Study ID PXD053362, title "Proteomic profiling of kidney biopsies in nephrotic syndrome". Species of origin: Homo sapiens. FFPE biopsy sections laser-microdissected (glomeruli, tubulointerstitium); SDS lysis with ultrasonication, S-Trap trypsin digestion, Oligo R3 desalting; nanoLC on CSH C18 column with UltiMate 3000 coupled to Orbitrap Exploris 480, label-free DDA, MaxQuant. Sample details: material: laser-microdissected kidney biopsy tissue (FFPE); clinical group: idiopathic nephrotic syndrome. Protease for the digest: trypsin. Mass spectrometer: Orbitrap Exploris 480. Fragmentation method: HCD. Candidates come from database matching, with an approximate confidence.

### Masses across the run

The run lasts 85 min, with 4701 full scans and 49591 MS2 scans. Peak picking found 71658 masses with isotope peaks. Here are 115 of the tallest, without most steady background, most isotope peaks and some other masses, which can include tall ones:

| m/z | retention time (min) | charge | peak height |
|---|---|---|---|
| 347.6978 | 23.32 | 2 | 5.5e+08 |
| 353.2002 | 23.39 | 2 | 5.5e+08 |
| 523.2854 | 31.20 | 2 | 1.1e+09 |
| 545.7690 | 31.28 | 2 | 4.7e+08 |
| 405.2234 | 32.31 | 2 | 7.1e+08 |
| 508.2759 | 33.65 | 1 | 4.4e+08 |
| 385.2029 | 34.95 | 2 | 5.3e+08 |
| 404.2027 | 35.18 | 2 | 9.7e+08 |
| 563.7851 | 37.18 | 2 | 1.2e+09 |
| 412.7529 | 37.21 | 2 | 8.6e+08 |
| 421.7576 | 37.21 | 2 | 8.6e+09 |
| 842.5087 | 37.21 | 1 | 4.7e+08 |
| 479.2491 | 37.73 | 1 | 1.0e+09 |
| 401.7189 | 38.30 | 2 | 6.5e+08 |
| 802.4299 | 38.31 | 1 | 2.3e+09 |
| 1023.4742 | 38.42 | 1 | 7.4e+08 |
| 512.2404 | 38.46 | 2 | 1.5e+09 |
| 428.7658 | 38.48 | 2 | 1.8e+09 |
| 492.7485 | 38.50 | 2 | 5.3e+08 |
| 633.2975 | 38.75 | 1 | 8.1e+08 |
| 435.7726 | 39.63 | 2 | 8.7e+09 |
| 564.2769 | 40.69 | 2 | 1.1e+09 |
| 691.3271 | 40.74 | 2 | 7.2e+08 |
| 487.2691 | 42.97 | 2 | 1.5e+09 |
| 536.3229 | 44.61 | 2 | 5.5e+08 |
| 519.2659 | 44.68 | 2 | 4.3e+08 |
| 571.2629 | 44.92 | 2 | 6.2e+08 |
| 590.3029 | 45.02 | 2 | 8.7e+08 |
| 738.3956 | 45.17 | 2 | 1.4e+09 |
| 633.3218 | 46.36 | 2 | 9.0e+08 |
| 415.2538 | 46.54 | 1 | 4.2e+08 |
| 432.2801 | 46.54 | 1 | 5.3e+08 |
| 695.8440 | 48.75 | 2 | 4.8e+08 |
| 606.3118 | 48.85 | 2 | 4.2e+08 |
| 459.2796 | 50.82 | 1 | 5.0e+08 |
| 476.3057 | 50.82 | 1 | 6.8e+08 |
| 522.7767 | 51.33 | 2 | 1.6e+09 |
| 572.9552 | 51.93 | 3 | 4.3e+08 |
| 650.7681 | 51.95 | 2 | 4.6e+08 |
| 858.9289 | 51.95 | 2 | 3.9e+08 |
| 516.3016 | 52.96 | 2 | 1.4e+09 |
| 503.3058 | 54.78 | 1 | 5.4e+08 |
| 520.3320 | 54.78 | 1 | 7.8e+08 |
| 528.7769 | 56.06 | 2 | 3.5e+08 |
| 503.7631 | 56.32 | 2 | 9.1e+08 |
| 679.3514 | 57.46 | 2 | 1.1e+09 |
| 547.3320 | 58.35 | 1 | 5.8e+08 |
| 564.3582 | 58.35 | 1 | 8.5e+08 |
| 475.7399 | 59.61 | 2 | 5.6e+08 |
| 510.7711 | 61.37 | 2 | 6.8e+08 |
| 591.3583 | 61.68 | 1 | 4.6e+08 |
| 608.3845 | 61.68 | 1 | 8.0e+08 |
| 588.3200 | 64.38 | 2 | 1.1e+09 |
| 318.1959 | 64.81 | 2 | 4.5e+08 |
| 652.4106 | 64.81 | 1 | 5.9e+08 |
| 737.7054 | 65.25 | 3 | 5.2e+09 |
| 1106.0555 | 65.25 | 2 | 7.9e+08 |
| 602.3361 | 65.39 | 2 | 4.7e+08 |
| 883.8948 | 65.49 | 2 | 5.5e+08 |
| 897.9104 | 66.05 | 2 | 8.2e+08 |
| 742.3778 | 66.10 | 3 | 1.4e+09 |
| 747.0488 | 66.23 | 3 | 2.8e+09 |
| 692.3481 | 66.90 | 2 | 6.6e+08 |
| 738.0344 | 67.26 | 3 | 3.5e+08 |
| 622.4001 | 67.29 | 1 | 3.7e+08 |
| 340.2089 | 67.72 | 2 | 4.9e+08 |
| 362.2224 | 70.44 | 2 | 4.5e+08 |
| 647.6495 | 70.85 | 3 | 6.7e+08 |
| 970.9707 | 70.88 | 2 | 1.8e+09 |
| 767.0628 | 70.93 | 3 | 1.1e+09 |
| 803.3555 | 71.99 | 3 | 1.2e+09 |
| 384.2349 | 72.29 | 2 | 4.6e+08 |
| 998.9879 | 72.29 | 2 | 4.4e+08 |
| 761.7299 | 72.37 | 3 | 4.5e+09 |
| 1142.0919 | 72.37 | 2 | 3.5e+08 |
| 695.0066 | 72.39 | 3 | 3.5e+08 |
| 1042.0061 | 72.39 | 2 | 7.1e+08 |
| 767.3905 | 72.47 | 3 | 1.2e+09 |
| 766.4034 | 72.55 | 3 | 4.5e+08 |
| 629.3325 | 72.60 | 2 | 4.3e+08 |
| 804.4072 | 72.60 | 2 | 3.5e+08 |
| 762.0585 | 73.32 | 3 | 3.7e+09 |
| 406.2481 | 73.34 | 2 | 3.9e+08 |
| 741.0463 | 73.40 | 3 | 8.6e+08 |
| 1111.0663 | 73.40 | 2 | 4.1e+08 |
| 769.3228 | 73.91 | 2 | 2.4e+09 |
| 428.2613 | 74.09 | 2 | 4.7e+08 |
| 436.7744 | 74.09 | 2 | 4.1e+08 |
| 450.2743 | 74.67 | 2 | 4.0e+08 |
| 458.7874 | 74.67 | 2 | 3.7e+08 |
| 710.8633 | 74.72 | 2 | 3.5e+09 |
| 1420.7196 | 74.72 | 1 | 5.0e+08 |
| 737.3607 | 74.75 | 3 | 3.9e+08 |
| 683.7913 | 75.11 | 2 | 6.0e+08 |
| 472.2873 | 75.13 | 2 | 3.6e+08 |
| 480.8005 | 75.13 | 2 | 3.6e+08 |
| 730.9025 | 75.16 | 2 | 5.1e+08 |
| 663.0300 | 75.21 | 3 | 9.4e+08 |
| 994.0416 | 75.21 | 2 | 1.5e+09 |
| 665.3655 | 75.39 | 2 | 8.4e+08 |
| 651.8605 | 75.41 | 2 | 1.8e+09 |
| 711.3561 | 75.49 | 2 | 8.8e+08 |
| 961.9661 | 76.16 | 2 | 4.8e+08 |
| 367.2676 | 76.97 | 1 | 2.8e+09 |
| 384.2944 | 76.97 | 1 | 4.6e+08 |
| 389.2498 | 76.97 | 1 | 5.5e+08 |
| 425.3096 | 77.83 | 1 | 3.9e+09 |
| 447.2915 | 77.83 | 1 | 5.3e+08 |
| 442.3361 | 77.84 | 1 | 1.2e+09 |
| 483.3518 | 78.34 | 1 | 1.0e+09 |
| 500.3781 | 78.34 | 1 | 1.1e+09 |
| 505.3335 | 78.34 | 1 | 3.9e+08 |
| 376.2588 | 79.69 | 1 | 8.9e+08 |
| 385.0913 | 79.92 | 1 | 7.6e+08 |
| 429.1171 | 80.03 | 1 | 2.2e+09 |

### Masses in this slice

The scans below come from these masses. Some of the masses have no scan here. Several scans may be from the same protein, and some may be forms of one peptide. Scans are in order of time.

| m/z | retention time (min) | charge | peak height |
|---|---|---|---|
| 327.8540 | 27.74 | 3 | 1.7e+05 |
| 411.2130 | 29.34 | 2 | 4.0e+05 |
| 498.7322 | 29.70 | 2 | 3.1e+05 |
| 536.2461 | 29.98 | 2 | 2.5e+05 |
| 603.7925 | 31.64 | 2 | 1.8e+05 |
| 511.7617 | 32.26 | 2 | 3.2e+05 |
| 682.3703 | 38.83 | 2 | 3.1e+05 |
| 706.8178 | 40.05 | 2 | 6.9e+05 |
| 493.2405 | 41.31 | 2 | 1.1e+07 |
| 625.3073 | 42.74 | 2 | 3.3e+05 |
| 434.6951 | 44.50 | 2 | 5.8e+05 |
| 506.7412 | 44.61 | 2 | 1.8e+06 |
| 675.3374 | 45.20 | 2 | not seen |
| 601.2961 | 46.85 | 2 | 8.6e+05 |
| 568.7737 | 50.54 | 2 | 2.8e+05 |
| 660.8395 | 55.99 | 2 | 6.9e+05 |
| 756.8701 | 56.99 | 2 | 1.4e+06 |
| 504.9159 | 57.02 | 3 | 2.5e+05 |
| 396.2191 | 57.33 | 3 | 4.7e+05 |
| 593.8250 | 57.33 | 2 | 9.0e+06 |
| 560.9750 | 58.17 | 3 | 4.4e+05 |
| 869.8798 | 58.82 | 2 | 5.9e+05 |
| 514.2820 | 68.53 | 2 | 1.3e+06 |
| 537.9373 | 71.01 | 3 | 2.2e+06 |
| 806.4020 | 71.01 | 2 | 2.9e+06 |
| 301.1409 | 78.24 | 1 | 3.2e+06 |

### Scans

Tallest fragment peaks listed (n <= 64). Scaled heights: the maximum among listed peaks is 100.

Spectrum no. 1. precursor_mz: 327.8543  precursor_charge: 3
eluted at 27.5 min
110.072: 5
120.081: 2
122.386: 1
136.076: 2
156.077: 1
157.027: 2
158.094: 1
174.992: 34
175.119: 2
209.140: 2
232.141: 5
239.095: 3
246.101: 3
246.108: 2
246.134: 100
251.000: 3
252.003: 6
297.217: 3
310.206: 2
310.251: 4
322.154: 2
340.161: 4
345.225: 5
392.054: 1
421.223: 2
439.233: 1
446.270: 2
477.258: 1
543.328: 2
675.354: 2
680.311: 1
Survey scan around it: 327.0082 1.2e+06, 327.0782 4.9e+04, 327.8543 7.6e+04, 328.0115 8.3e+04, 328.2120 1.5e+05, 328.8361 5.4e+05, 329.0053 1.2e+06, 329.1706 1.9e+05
Peak labels: y1 at 175.119; y2 at 232.141; y3 at 345.225; y4 at 446.270; y5 at 543.328; b3 at 340.161; b4 at 439.233; y1-NH3 at 158.094; b3-H2O at 322.154; b4-H2O at 421.223; immonium H at 110.072
Hits:
1. TTHVPTLGR: 0.99
Protein: Laminin subunit alpha-5 (LAMA5, O15230)

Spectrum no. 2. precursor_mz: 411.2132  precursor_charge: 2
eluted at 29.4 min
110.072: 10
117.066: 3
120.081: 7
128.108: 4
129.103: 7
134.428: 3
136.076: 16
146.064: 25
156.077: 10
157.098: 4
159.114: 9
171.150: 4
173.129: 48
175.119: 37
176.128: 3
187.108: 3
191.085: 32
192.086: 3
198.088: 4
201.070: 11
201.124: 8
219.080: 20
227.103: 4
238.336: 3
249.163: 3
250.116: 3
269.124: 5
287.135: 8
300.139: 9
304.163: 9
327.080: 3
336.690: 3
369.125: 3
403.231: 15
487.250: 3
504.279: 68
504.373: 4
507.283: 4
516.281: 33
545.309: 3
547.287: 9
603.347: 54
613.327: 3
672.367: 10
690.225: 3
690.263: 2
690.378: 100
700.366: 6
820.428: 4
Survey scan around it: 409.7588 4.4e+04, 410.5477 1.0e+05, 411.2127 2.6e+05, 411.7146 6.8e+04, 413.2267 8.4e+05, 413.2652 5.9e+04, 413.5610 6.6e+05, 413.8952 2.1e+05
Peak labels: y1 at 175.119; y2 at 304.163; y3 at 403.231; y4 at 504.279; y5 at 603.347; y6 at 690.378; b2 at 219.080; y2-NH3 at 287.135; y4-NH3 at 487.250; y6-H2O at 672.367; y6-H2O^2+ at 336.690; b2-H2O at 201.070; b3-H2O at 300.139; a2 at 191.085; int. SV-CO at 159.114; int. VT-CO at 173.129; int. SV at 187.108; int. VT at 201.124; a2 isotope at 192.086
Hits:
1. MSVTVER: 0.99
Protein: Laminin subunit alpha-5 (LAMA5, O15230)

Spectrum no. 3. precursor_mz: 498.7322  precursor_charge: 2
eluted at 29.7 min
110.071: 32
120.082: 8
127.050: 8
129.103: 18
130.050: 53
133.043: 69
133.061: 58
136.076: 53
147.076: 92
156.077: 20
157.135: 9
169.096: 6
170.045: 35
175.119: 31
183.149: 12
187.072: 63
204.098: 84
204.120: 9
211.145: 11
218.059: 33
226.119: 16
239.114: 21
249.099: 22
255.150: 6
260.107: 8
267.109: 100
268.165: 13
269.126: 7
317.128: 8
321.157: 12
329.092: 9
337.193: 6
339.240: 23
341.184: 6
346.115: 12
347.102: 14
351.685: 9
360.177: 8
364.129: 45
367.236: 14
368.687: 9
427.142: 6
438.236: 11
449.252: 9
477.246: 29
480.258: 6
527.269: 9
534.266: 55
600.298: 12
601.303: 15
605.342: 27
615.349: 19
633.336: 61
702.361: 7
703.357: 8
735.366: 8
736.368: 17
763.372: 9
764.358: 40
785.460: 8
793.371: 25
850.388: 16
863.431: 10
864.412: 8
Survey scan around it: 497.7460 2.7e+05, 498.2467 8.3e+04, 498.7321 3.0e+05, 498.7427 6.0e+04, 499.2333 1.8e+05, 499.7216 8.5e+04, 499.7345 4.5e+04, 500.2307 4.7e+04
Peak labels: y1 at 147.076; y2 at 204.098; y3 at 364.129; b2 at 267.109; b4 at 477.246; b5 at 534.266; b6 at 633.336; b7 at 793.371; b8 at 850.388; y1-NH3 at 130.050; y2-NH3 at 187.072; y3-NH3 at 347.102; b2-H2O at 249.099; a2 at 239.114; a4 at 449.252; a6 at 605.342; int. PI-CO at 183.149; int. PI at 211.145; int. C(+57.02)G at 218.059; int. VC(+57.02) at 260.107; int. PIG at 268.165; int. GVC(+57.02) at 317.128; int. PIGV at 367.236; immonium H at 110.071; immonium C(cam) at 133.043
Hits:
1. HEPIGVC(+57.02)GQ: 0.99
Protein: Aldehyde dehydrogenase 1A1 (ALDH1A1, P00352) (or a close relative)

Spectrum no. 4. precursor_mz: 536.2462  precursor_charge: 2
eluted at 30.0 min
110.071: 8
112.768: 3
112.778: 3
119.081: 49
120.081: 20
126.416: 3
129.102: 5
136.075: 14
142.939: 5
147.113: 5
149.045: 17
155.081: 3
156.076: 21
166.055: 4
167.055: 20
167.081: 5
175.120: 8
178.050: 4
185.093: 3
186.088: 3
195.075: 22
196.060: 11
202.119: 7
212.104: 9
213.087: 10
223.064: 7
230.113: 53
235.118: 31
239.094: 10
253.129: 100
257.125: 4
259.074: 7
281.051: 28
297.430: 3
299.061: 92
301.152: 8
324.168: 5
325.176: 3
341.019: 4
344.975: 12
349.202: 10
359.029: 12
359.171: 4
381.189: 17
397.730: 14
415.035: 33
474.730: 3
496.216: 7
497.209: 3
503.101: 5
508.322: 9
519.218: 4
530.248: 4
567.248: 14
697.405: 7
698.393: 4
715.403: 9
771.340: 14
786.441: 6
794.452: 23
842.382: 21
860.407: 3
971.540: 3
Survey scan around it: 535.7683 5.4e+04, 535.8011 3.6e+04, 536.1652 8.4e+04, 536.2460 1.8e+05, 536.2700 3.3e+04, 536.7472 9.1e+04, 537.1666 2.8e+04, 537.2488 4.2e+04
Peak labels: y1 at 156.076; y2 at 253.129; y3 at 324.168; y4 at 381.189; y5 at 496.216; y6 at 567.248; y8 at 771.340; y9 at 842.382; b2 at 230.113; b3 at 301.152; y2-H2O at 235.118; b2-H2O at 212.104; b2-NH3 at 213.087; a2 at 202.119; int. QAG at 257.125; immonium H at 110.071; immonium F at 120.081
Hits:
1. TQAGFADGAPH: 0.99
Protein: Laminin subunit alpha-5 (LAMA5, O15230)

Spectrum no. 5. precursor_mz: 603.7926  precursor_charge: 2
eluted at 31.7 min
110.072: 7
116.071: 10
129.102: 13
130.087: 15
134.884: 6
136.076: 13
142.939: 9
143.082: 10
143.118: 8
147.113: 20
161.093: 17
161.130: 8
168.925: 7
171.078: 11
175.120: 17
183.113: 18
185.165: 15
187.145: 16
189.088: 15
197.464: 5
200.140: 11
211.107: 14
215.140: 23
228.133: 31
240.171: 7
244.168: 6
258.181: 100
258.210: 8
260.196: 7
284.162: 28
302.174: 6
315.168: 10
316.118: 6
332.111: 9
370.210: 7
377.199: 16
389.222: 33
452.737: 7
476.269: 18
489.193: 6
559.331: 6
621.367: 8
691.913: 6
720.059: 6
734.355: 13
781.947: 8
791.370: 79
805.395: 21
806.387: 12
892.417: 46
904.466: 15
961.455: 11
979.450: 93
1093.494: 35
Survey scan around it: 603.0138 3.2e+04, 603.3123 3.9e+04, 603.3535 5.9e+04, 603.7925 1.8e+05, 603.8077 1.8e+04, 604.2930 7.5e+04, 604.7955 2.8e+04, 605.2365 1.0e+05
Peak labels: y1 at 175.120; y3 at 377.199; y4 at 476.269; y6 at 734.355; y7 at 791.370; y8 at 892.417; y9 at 979.450; y10 at 1093.494; b2 at 228.133; b3 at 315.168; y9-H2O at 961.455; b2-NH3 at 211.107; a2 at 200.140; int. ST-CO at 161.093; int. ST-H2O at 171.078; int. ST at 189.088
Hits:
1. INSTGEEVAMR: 0.99
Protein: Prelamin-A/C (LMNA, P02545)

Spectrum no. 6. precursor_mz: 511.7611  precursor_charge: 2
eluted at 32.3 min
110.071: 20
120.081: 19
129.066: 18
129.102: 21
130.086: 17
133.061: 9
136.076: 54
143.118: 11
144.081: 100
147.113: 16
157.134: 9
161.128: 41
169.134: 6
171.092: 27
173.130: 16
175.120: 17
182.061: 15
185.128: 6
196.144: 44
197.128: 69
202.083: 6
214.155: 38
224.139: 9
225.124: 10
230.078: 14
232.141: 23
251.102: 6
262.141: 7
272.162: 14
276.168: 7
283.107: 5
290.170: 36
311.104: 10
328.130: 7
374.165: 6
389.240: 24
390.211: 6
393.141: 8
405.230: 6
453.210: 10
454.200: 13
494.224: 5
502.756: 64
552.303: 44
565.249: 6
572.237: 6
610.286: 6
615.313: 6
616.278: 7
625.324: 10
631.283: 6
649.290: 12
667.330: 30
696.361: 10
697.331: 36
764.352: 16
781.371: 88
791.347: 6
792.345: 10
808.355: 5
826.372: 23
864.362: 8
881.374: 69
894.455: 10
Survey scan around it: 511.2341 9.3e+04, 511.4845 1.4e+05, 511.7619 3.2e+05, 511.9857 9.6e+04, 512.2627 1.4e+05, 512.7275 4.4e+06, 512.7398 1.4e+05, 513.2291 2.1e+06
Peak labels: y1 at 147.113; y2 at 290.170; y3 at 389.240; y4 at 552.303; y5 at 667.330; y6 at 781.371; y7 at 894.455; y1-H2O at 129.102; y1-NH3 at 130.086; y2-H2O at 272.162; y6-NH3 at 764.352; b2-H2O at 224.139; b2-NH3 at 225.124; b4-H2O at 453.210; b5-H2O at 616.278; a2 at 214.155; prec-H2O^2+ at 502.756; int. NDY at 393.141; immonium Y at 136.076
Hits:
1. QINDYVE(+14.02)K: 0.90
Protein: Alpha-1-antitrypsin (SERPINA1, P01009)

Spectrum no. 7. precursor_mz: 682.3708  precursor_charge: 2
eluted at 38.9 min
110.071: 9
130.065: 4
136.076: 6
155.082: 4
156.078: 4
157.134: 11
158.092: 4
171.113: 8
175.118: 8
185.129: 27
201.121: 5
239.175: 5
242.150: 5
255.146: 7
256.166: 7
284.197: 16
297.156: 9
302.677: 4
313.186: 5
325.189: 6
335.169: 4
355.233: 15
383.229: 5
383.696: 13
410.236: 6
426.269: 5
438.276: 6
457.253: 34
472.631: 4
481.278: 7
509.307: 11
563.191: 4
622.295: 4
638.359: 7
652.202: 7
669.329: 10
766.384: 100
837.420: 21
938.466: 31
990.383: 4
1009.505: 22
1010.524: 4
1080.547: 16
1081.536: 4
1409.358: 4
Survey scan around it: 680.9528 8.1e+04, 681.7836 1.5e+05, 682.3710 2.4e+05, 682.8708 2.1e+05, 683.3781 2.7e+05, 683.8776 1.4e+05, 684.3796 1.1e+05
Peak labels: y1 at 175.118; y4 at 457.253; y6 at 669.329; y7 at 766.384; y7^2+ at 383.696; y8 at 837.420; y9 at 938.466; y10 at 1009.505; y11 at 1080.547; b2 at 185.129; b3 at 284.197; b4 at 355.233; b5 at 426.269; y1-NH3 at 158.092; b6-H2O at 509.307; a2 at 157.134; int. AV at 171.113; int. AVA at 242.150; int. AVAA at 313.186
Hits:
1. LAVAATAPPDAPNR: 0.99
Protein: Vinculin (VCL, P18206)

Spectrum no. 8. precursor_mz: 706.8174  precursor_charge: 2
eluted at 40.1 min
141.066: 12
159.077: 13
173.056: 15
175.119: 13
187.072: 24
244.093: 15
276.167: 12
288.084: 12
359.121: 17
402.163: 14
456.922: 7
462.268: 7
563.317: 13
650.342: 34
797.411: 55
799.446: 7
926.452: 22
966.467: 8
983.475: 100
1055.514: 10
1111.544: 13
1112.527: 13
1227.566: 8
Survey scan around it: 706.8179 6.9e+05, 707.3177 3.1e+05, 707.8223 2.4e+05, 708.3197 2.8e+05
Peak labels: y1 at 175.119; y2 at 276.167; y4 at 462.268; y5 at 563.317; y6 at 650.342; y7 at 797.411; y8 at 926.452; y9 at 983.475; y11 at 1111.544; b2 at 187.072; b4 at 359.121; a2 at 159.077; int. DG at 173.056; int. DGA at 244.093; int. DDG at 288.084
Hits:
1. ADDGAGEFSTSVTR: 0.99
Protein: Laminin subunit alpha-5 (LAMA5, O15230)

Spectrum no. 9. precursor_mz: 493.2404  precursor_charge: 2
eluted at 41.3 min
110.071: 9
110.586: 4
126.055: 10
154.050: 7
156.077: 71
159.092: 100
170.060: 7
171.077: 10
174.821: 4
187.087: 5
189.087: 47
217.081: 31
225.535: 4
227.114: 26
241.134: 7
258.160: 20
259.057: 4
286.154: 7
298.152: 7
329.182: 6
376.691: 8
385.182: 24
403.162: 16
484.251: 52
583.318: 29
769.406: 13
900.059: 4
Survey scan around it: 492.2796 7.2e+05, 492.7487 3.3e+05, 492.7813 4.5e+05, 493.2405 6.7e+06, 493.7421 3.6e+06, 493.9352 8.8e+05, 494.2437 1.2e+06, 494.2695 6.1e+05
Peak labels: -
Hits: unidentified

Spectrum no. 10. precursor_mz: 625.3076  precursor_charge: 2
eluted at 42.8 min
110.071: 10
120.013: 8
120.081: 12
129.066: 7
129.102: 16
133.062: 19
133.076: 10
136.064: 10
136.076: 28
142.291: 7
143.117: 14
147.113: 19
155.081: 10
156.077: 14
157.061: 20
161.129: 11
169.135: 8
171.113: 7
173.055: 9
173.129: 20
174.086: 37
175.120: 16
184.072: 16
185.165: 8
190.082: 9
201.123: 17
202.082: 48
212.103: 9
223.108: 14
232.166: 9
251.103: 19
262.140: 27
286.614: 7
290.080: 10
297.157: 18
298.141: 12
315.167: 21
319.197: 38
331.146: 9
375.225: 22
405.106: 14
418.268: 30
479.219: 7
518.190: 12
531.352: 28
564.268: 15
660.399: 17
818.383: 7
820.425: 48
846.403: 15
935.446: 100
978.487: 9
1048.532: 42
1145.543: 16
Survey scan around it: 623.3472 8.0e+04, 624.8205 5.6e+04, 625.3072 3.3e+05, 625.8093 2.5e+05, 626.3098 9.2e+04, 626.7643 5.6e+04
Peak labels: -
Hits: none found

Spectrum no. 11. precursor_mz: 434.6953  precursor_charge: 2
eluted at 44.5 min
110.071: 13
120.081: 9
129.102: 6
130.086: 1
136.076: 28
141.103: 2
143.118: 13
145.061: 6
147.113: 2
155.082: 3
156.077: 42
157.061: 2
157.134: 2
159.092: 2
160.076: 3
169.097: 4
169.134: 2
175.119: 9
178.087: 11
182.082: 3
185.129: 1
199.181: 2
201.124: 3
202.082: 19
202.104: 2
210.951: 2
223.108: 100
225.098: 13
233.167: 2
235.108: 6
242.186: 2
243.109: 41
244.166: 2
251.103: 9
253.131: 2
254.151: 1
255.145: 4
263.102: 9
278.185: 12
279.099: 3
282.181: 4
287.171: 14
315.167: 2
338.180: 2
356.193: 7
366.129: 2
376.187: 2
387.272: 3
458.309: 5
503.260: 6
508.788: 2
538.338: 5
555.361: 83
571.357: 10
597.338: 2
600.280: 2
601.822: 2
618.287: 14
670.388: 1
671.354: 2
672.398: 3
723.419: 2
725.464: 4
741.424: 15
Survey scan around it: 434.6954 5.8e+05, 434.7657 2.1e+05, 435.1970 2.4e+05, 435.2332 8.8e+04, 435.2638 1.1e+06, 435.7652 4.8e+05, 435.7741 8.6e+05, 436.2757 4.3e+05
Peak labels: y1 at 156.077; y2 at 243.109; y3 at 356.193; y4 at 503.260; y5 at 618.287; b2 at 251.103; b3 at 366.129; y2-H2O at 225.098; y3-H2O at 338.180; y5-H2O at 600.280; a2 at 223.108; int. IS at 201.124; int. DF-CO at 235.108; int. DF at 263.102; int. YD at 279.099; int. DFI at 376.187; immonium H at 110.071; immonium F at 120.081; immonium Y at 136.076
Hits:
1. SYDFISH: 0.98
Protein: Laminin subunit alpha-5 (LAMA5, O15230)

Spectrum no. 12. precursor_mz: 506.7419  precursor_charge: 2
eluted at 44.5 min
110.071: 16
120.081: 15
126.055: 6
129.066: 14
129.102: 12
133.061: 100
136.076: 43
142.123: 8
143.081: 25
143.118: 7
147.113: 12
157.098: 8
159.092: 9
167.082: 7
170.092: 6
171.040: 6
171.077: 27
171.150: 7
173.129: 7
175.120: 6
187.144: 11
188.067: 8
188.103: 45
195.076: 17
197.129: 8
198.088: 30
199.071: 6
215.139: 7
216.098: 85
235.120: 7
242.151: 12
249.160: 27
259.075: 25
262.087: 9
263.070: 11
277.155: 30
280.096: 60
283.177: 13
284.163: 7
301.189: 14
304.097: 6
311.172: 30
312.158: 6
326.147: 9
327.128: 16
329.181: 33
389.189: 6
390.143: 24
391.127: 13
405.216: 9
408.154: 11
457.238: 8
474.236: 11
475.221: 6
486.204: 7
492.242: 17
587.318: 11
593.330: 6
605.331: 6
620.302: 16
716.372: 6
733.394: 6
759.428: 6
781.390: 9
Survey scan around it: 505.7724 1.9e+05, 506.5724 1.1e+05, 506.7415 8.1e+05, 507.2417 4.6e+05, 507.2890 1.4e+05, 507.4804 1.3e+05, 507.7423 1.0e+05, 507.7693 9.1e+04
Peak labels: y1 at 133.061; y2 at 280.096; y3 at 408.154; b2 at 216.098; b3 at 329.181; b4 at 492.242; b5 at 605.331; b6 at 733.394; y2-H2O at 262.087; y2-NH3 at 263.070; y3-H2O at 390.143; y3-NH3 at 391.127; y4-CH4SO at 457.238; y5-CH4SO at 620.302; b2-H2O at 198.088; b2-NH3 at 199.071; b3-H2O at 311.172; b3-NH3 at 312.158; b4-H2O at 474.236; b4-NH3 at 475.221; b5-H2O at 587.318; a2 at 188.103; a3 at 301.189; int. TL-CO at 187.144; int. TL-H2O at 197.129; int. TL at 215.139; int. LQ at 242.151; int. LY-CO at 249.160; int. LY at 277.155; int. YLQ at 405.216; immonium Y at 136.076
Hits:
1. NTLYLQM(+15.99)N: 0.99
Protein: Immunoglobulin heavy variable 3-74 (IGHV3-74, A0A0B4J1X5) (or a close relative)

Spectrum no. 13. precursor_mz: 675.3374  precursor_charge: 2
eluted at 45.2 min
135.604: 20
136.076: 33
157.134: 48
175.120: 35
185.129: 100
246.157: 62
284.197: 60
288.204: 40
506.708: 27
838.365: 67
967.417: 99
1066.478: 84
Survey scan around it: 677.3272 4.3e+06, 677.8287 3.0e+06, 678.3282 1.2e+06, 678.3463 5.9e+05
Peak labels: y1 at 175.120; y2 at 246.157; y7 at 838.365; y8 at 967.417; y9 at 1066.478; b2 at 185.129; b3 at 284.197; a2 at 157.134; immonium Y at 136.076
Hits:
1. ALVVEYANEDAR: 0.99
Protein: Laminin subunit alpha-5 (LAMA5, O15230)

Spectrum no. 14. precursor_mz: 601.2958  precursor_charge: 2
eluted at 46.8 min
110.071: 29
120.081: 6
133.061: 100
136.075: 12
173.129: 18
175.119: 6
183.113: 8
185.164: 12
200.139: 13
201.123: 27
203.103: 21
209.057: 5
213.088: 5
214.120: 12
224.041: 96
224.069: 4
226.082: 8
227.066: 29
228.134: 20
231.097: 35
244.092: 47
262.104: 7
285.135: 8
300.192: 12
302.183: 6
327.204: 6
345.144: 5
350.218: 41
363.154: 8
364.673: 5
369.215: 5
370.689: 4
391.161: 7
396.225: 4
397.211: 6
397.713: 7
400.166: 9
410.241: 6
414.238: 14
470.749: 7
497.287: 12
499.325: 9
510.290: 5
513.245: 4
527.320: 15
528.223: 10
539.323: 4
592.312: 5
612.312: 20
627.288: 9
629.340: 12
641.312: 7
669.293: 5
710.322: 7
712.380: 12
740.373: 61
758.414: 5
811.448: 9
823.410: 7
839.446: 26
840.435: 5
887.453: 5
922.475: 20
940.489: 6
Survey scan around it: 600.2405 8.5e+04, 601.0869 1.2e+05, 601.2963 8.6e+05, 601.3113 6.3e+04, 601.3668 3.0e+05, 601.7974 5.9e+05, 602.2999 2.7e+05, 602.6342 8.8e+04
Peak labels: y1 at 133.061; y2 at 262.104; y3 at 363.154; b3 at 350.218; b4 at 497.287; b5 at 612.312; b6 at 740.373; b6^2+ at 370.689; b7 at 839.446; b8 at 940.489; b8^2+ at 470.749; y2-H2O at 244.092; y3-H2O at 345.144; b8-H2O at 922.475; a2 at 185.164; a6 at 712.380; a7 at 811.448; int. VT-CO at 173.129; int. VT-H2O at 183.113; int. QV-CO at 200.139; int. VT at 201.123; int. TE-CO at 203.103; int. TE-H2O at 213.088; int. QV at 228.134; int. TE at 231.097; int. HF at 285.135; int. FDQ at 391.161; int. LHFD at 513.245; int. HFDQ at 528.223; immonium H at 110.071; immonium F at 120.081
Hits:
1. VLHFDQVTEN: 0.99
Protein: Serpin B3 (SERPINB3, P29508) (or a close relative)

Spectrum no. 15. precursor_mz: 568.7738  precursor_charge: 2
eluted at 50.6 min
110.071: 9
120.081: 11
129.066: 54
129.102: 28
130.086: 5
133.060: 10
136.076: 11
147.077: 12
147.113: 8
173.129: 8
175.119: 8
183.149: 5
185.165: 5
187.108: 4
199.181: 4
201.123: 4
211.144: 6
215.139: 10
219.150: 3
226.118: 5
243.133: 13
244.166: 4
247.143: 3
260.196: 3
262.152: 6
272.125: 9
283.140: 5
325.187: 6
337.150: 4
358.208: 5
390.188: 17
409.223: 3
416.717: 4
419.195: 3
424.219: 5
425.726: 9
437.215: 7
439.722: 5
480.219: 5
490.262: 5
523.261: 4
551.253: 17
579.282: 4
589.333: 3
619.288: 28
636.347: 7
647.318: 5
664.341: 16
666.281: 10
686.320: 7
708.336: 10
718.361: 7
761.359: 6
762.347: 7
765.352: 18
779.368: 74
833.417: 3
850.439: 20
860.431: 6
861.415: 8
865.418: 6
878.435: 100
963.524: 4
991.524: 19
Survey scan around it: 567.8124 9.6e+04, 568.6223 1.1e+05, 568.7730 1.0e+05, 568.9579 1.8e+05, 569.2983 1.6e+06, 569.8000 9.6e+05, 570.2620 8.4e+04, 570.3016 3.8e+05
Peak labels: y1 at 175.119; y2 at 262.152; y5 at 619.288; y6 at 718.361; y7 at 865.418; b3 at 272.125; b4 at 419.195; immonium F at 120.081
Hits:
1. GDVFVPMESR: 0.70
2. another sequence or form: 0.30
Protein: Laminin subunit alpha-5 (LAMA5, O15230), if the peptide is right

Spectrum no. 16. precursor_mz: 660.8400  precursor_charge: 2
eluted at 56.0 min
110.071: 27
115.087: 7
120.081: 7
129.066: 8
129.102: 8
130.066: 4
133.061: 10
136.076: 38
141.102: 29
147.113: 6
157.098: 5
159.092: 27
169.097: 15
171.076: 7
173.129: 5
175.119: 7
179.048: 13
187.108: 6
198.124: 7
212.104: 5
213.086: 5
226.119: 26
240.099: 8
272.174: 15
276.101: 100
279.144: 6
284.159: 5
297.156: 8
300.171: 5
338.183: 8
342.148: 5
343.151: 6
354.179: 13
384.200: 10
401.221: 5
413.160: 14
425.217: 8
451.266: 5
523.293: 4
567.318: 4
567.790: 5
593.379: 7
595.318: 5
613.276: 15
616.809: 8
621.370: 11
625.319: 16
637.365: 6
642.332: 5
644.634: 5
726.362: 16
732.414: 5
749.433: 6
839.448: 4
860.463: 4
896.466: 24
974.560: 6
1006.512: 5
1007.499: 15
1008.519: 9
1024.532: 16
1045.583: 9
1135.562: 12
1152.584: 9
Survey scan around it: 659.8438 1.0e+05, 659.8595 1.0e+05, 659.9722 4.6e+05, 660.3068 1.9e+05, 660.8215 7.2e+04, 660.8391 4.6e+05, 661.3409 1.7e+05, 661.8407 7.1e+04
Peak labels: y1 at 179.048; y2 at 276.101; y3 at 413.160; y5 at 613.276; y6 at 726.362; y7 at 839.448; y8 at 896.466; y9 at 1024.532; y10 at 1152.584; y11^2+ at 625.319; b2 at 169.097; b3 at 297.156; b4 at 425.217; b6 at 595.318; b10 at 1045.583; b10^2+ at 523.293; y9-H2O at 1006.512; y9-NH3 at 1007.499; y10-NH3 at 1135.562; y10-H2O^2+ at 567.790; y11-NH3^2+ at 616.809; b3-H2O at 279.144; a2 at 141.102; int. PQ-CO at 198.124; int. PQ at 226.119; int. SLH at 338.183; int. PQQ at 354.179; int. LSLH at 451.266; int. PQQGLL at 637.365; immonium H at 110.071
Hits:
1. APQQGLLSLHPC(+57.02): 0.99
Protein: Laminin subunit alpha-5 (LAMA5, O15230)

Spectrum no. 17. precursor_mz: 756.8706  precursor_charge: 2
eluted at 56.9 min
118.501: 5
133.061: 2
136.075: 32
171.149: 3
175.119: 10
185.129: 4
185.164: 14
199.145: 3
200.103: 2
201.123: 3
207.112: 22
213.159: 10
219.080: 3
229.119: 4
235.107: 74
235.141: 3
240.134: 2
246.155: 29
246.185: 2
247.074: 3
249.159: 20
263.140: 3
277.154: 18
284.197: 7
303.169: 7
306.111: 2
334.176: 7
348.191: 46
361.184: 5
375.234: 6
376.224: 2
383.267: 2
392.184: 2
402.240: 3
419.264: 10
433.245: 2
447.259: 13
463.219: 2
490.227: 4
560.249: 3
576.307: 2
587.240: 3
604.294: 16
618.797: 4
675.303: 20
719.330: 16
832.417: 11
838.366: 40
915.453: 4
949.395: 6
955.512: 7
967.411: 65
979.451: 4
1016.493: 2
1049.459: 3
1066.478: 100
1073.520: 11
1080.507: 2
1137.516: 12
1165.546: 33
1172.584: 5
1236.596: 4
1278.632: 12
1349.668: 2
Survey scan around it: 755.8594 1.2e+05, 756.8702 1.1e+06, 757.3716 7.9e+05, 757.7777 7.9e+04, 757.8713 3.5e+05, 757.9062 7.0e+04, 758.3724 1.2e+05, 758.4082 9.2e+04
Against scan 13, the neutral mass is about 163.07 Da heavier. The peaks in common include that scan's y1, y2, y7, y8 and y9. Shifted by that mass: that scan's b2 to 348.191 (b3 here), b3 to 447.259 (b4 here).
Peak labels: y1 at 175.119; y2 at 246.155; y3 at 361.184; y4 at 490.227; y6 at 675.303; y7 at 838.366; y8 at 967.411; y9 at 1066.478; y10 at 1165.546; y11 at 1278.632; y12 at 1349.668; b2 at 235.107; b3 at 348.191; b4 at 447.259; y5-NH3 at 587.240; y8-H2O at 949.395; y9-NH3 at 1049.459; a2 at 207.112; a4 at 419.264; int. VV-CO at 171.149; int. AL at 185.129; int. LV-CO at 185.164; int. VV at 199.145; int. VE-CO at 201.123; int. LV at 213.159; int. VE at 229.119; int. ALV at 284.197; int. ALVV at 383.267; int. VEY at 392.184; int. VEYA at 463.219; immonium Y at 136.075
Hits:
1. YALVVEYANEDAR: 0.99
Protein: Laminin subunit alpha-5 (LAMA5, O15230)

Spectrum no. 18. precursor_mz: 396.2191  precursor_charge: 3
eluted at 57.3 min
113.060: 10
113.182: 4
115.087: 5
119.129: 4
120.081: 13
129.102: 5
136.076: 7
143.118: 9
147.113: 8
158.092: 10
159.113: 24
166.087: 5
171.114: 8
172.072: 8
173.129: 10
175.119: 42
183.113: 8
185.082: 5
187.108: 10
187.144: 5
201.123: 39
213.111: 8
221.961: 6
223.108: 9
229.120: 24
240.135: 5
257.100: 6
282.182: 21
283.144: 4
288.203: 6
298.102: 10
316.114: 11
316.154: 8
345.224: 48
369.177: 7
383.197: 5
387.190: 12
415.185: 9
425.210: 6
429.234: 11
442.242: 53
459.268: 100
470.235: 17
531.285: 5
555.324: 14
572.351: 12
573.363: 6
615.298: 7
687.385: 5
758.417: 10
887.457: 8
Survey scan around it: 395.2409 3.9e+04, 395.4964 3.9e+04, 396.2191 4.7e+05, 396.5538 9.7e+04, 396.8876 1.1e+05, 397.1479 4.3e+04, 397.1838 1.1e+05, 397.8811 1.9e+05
Peak labels: y1 at 175.119; y2 at 288.203; y3 at 345.224; y4 at 459.268; y5 at 572.351; y6 at 687.385; y7 at 758.417; y8 at 887.457; b2 at 201.123; b4 at 429.234; b6 at 615.298; y1-NH3 at 158.092; y4-NH3 at 442.242; y5-NH3 at 555.324; b2-H2O at 183.113; b3-H2O at 282.182; a2 at 173.129; int. GL-CO at 143.118; int. SV-CO at 159.113; int. GL at 171.114; int. NG at 172.072; int. SV at 187.108; int. VE at 229.120; int. EAD-H2O at 298.102; int. EAD at 316.114; int. SVEA at 387.190; int. VEAD at 415.185
Hits:
1. LSVEADINGLR: 0.99
Protein: Keratin, type I cytoskeletal 17 (KRT17, Q04695) (or a close relative), a common contaminant

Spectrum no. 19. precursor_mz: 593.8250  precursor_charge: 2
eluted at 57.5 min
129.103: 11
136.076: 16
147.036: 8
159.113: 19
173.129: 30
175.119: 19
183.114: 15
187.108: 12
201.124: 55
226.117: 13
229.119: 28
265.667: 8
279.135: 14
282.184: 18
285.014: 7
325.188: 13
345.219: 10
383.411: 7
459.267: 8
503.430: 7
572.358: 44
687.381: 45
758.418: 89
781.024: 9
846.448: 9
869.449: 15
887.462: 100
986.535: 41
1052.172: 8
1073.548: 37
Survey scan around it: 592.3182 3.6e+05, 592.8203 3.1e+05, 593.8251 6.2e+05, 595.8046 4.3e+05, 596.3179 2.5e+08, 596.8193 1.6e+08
Same neutral mass as scan 18, in a different charge state and at about the same time. The peaks in common include that scan's b2, y1, y4, y5, y6, y7 and y8.
Peak labels: y1 at 175.119; y4 at 459.267; y5 at 572.358; y6 at 687.381; y7 at 758.418; y8 at 887.462; y9 at 986.535; y10 at 1073.548; b2 at 201.124; y8-H2O at 869.449; b2-H2O at 183.114; b3-H2O at 282.184; a2 at 173.129; int. SV-CO at 159.113; int. SV at 187.108; int. VE at 229.119
Hits:
1. LSVEADINGLR: 0.99
Protein: Keratin, type I cytoskeletal 17 (KRT17, Q04695) (or a close relative), a common contaminant

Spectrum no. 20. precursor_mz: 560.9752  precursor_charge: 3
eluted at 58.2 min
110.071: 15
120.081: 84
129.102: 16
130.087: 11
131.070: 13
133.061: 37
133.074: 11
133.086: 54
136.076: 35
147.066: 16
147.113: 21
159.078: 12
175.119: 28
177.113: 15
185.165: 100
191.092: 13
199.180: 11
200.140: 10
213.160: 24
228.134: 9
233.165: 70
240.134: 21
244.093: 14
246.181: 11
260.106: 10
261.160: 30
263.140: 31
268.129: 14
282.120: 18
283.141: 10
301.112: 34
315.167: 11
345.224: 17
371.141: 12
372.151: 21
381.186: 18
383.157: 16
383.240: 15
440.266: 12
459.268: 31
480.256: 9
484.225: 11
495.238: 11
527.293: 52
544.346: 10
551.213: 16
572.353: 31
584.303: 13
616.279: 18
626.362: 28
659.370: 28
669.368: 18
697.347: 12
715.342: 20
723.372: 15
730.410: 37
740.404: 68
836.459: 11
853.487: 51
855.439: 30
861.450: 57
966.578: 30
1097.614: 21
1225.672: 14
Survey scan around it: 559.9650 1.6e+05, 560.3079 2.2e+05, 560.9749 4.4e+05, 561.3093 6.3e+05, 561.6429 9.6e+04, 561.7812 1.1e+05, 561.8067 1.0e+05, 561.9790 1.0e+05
Peak labels: y1 at 147.113; y2 at 246.181; y3 at 383.240; y4 at 440.266; y5 at 527.293; y6 at 626.362; y7 at 740.404; y8 at 853.487; y9 at 966.578; y10 at 1097.614; y12 at 1225.672; b2 at 213.160; b6 at 584.303; b7 at 715.342; y1-H2O at 129.102; y1-NH3 at 130.087; y7-NH3 at 723.372; y8-NH3 at 836.459; a2 at 185.165; int. GAM at 260.106; int. SGH at 282.120; int. DQG at 301.112; int. DQGA at 372.151; int. VSGH at 381.186; immonium H at 110.071
Hits:
1. LVDQGAMLLNVSGHVK: 0.99
Protein: Protein-glutamine gamma-glutamyltransferase K (TGM1, P22735)

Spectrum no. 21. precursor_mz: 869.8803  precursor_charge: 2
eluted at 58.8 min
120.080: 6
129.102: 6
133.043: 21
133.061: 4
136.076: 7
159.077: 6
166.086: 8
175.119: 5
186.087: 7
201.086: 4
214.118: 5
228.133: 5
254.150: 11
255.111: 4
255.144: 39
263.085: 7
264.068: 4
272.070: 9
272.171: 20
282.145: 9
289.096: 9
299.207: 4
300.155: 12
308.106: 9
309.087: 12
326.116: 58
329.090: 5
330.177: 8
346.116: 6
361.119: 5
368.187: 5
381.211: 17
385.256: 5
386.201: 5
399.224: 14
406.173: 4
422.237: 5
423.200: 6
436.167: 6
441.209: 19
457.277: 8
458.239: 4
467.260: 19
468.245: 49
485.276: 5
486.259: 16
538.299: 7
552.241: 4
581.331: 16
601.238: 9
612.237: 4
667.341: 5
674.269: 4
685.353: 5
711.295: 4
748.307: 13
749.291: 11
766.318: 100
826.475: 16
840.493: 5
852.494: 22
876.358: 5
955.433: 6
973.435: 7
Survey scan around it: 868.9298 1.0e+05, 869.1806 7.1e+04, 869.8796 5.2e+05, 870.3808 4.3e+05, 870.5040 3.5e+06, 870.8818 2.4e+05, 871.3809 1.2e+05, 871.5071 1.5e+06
Peak labels: y1 at 166.086; y2 at 326.116; y5 at 612.237; y7 at 766.318; b2 at 159.077; b5 at 386.201; b6 at 485.276; b8 at 685.353; b10 at 973.435; y2-H2O at 308.106; y3-H2O at 436.167; y7-H2O at 748.307; y7-NH3 at 749.291; y8-H2O at 876.358; b3-H2O at 254.150; b5-H2O at 368.187; b6-H2O at 467.260; b7-H2O at 538.299; b8-H2O at 667.341; b10-H2O at 955.433; a6 at 457.277; int. GGV at 214.118; int. LGG at 228.133; int. VAE-H2O at 282.145; int. VAE at 300.155; int. GQC(+57.02) at 346.116; int. PGTGQ at 441.209; int. PGTGQC(+57.02) at 601.238; immonium F at 120.080; immonium C(cam) at 133.043
Hits:
1. GTLGGVAEC(+57.02)QPGTGQC(+57.02)F: 0.99
Protein: Laminin subunit alpha-5 (LAMA5, O15230)

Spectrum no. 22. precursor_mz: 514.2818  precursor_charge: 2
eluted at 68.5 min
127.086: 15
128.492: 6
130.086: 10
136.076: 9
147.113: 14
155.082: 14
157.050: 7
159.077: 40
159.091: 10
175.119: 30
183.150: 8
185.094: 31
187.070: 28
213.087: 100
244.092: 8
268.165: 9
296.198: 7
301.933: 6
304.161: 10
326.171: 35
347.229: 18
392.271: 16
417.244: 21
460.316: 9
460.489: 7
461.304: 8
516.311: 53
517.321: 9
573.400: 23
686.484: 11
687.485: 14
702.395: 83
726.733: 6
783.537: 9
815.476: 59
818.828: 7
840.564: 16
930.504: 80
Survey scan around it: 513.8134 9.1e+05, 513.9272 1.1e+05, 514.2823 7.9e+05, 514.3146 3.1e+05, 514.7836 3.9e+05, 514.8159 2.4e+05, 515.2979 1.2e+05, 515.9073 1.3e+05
Peak labels: y1 at 175.119; y2 at 304.161; y3 at 417.244; y4 at 516.311; y5 at 702.395; y6 at 815.476; y7 at 930.504; b2 at 213.087; b3 at 326.171; a2 at 185.094; immonium W at 159.091
Hits:
1. PDLWVLER: 0.99
Protein: Laminin subunit alpha-5 (LAMA5, O15230) (or a close relative)

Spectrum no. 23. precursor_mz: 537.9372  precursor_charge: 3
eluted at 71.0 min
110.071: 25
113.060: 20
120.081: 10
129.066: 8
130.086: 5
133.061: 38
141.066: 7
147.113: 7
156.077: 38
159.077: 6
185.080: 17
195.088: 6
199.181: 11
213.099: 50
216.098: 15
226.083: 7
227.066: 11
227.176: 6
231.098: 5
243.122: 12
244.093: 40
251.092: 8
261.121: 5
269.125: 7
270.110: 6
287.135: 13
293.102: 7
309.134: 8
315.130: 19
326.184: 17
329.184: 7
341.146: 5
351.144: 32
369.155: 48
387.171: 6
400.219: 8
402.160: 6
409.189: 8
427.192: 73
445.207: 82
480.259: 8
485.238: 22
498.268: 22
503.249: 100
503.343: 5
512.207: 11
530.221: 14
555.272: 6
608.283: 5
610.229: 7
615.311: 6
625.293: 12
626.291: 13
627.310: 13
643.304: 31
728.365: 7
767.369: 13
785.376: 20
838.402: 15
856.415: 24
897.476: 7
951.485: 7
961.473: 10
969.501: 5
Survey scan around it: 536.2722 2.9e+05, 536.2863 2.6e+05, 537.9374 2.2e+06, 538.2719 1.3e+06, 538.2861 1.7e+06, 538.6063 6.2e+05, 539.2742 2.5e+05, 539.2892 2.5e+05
Peak labels: y1 at 156.077; y2 at 213.099; y3 at 326.184; y5 at 498.268; y6 at 627.310; y7 at 728.365; y8 at 785.376; y9 at 856.415; y10 at 969.501; b2 at 244.093; b3 at 315.130; b4 at 402.160; b5 at 530.221; b6 at 643.304; y2-H2O at 195.088; y5-H2O at 480.259; y8-H2O at 767.369; y9-H2O at 838.402; y10-H2O at 951.485; b2-H2O at 226.083; b2-NH3 at 227.066; b5-H2O at 512.207; b6-H2O at 625.293; a2 at 216.098; a3 at 287.135; a6 at 615.311; int. AG at 129.066; int. AS-H2O at 141.066; int. AS at 159.077; int. LL-CO at 199.181; int. LL at 227.176; int. TE at 231.098; int. SQL at 329.184; int. ASQL at 400.219; immonium H at 110.071
Hits:
1. DQASQLLAGTEATLGH: 0.99
Protein: Laminin subunit alpha-5 (LAMA5, O15230)

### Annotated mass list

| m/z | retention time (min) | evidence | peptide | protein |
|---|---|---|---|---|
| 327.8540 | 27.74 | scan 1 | TTHVPTLGR | LAMA5 |
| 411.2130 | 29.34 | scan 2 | MSVTVER | LAMA5 |
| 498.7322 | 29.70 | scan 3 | HEPIGVC(+57.02)GQ | ALDH1A1 (or a close relative) |
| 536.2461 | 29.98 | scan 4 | TQAGFADGAPH | LAMA5 |
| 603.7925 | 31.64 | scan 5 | INSTGEEVAMR | LMNA |
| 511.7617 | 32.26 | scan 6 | QINDYVE(+14.02)K | SERPINA1 |
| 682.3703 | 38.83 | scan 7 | LAVAATAPPDAPNR | VCL |
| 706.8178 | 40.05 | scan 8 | ADDGAGEFSTSVTR | LAMA5 |
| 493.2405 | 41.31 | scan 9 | unknown | - |
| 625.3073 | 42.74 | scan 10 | unknown | - |
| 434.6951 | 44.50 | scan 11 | SYDFISH | LAMA5 |
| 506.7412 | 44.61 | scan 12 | NTLYLQM(+15.99)N | IGHV3-74 (or a close relative) |
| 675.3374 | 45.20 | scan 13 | ALVVEYANEDAR | LAMA5 |
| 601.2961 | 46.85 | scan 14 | VLHFDQVTEN | SERPINB3 (or a close relative) |
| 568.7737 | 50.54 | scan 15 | GDVFVPMESR (uncertain) | LAMA5, if the peptide is right |
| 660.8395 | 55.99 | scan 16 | APQQGLLSLHPC(+57.02) | LAMA5 |
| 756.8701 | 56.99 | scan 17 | YALVVEYANEDAR | LAMA5 |
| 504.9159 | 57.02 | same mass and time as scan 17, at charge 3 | YALVVEYANEDAR | LAMA5 |
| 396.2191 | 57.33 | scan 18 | LSVEADINGLR | KRT17 (or a close relative), a contaminant |
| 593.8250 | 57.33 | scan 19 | LSVEADINGLR | KRT17 (or a close relative), a contaminant |
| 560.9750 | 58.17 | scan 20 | LVDQGAMLLNVSGHVK | TGM1 |
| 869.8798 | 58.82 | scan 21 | GTLGGVAEC(+57.02)QPGTGQC(+57.02)F | LAMA5 |
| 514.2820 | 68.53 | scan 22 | PDLWVLER | LAMA5 (or a close relative) |
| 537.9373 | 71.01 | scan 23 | DQASQLLAGTEATLGH | LAMA5 |
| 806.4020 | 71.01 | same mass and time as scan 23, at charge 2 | DQASQLLAGTEATLGH | LAMA5 |
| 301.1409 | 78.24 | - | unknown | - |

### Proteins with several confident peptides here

- Scans 1, 2, 4, 8, 11, 13, 16, 17, 21, 22 and 23: 11 peptides of Laminin subunit alpha-5 (LAMA5, O15230). These scans cover residues 167-174, 782-798, 1109-1121, 1134-1145, 1290-1298, 1397-1403, 2259-2274, 2842-2848, 3192-3202 and 3583-3596 of its 3695 residues. 1 of the peptides could also come from a close relative. Scan 15 may belong here too.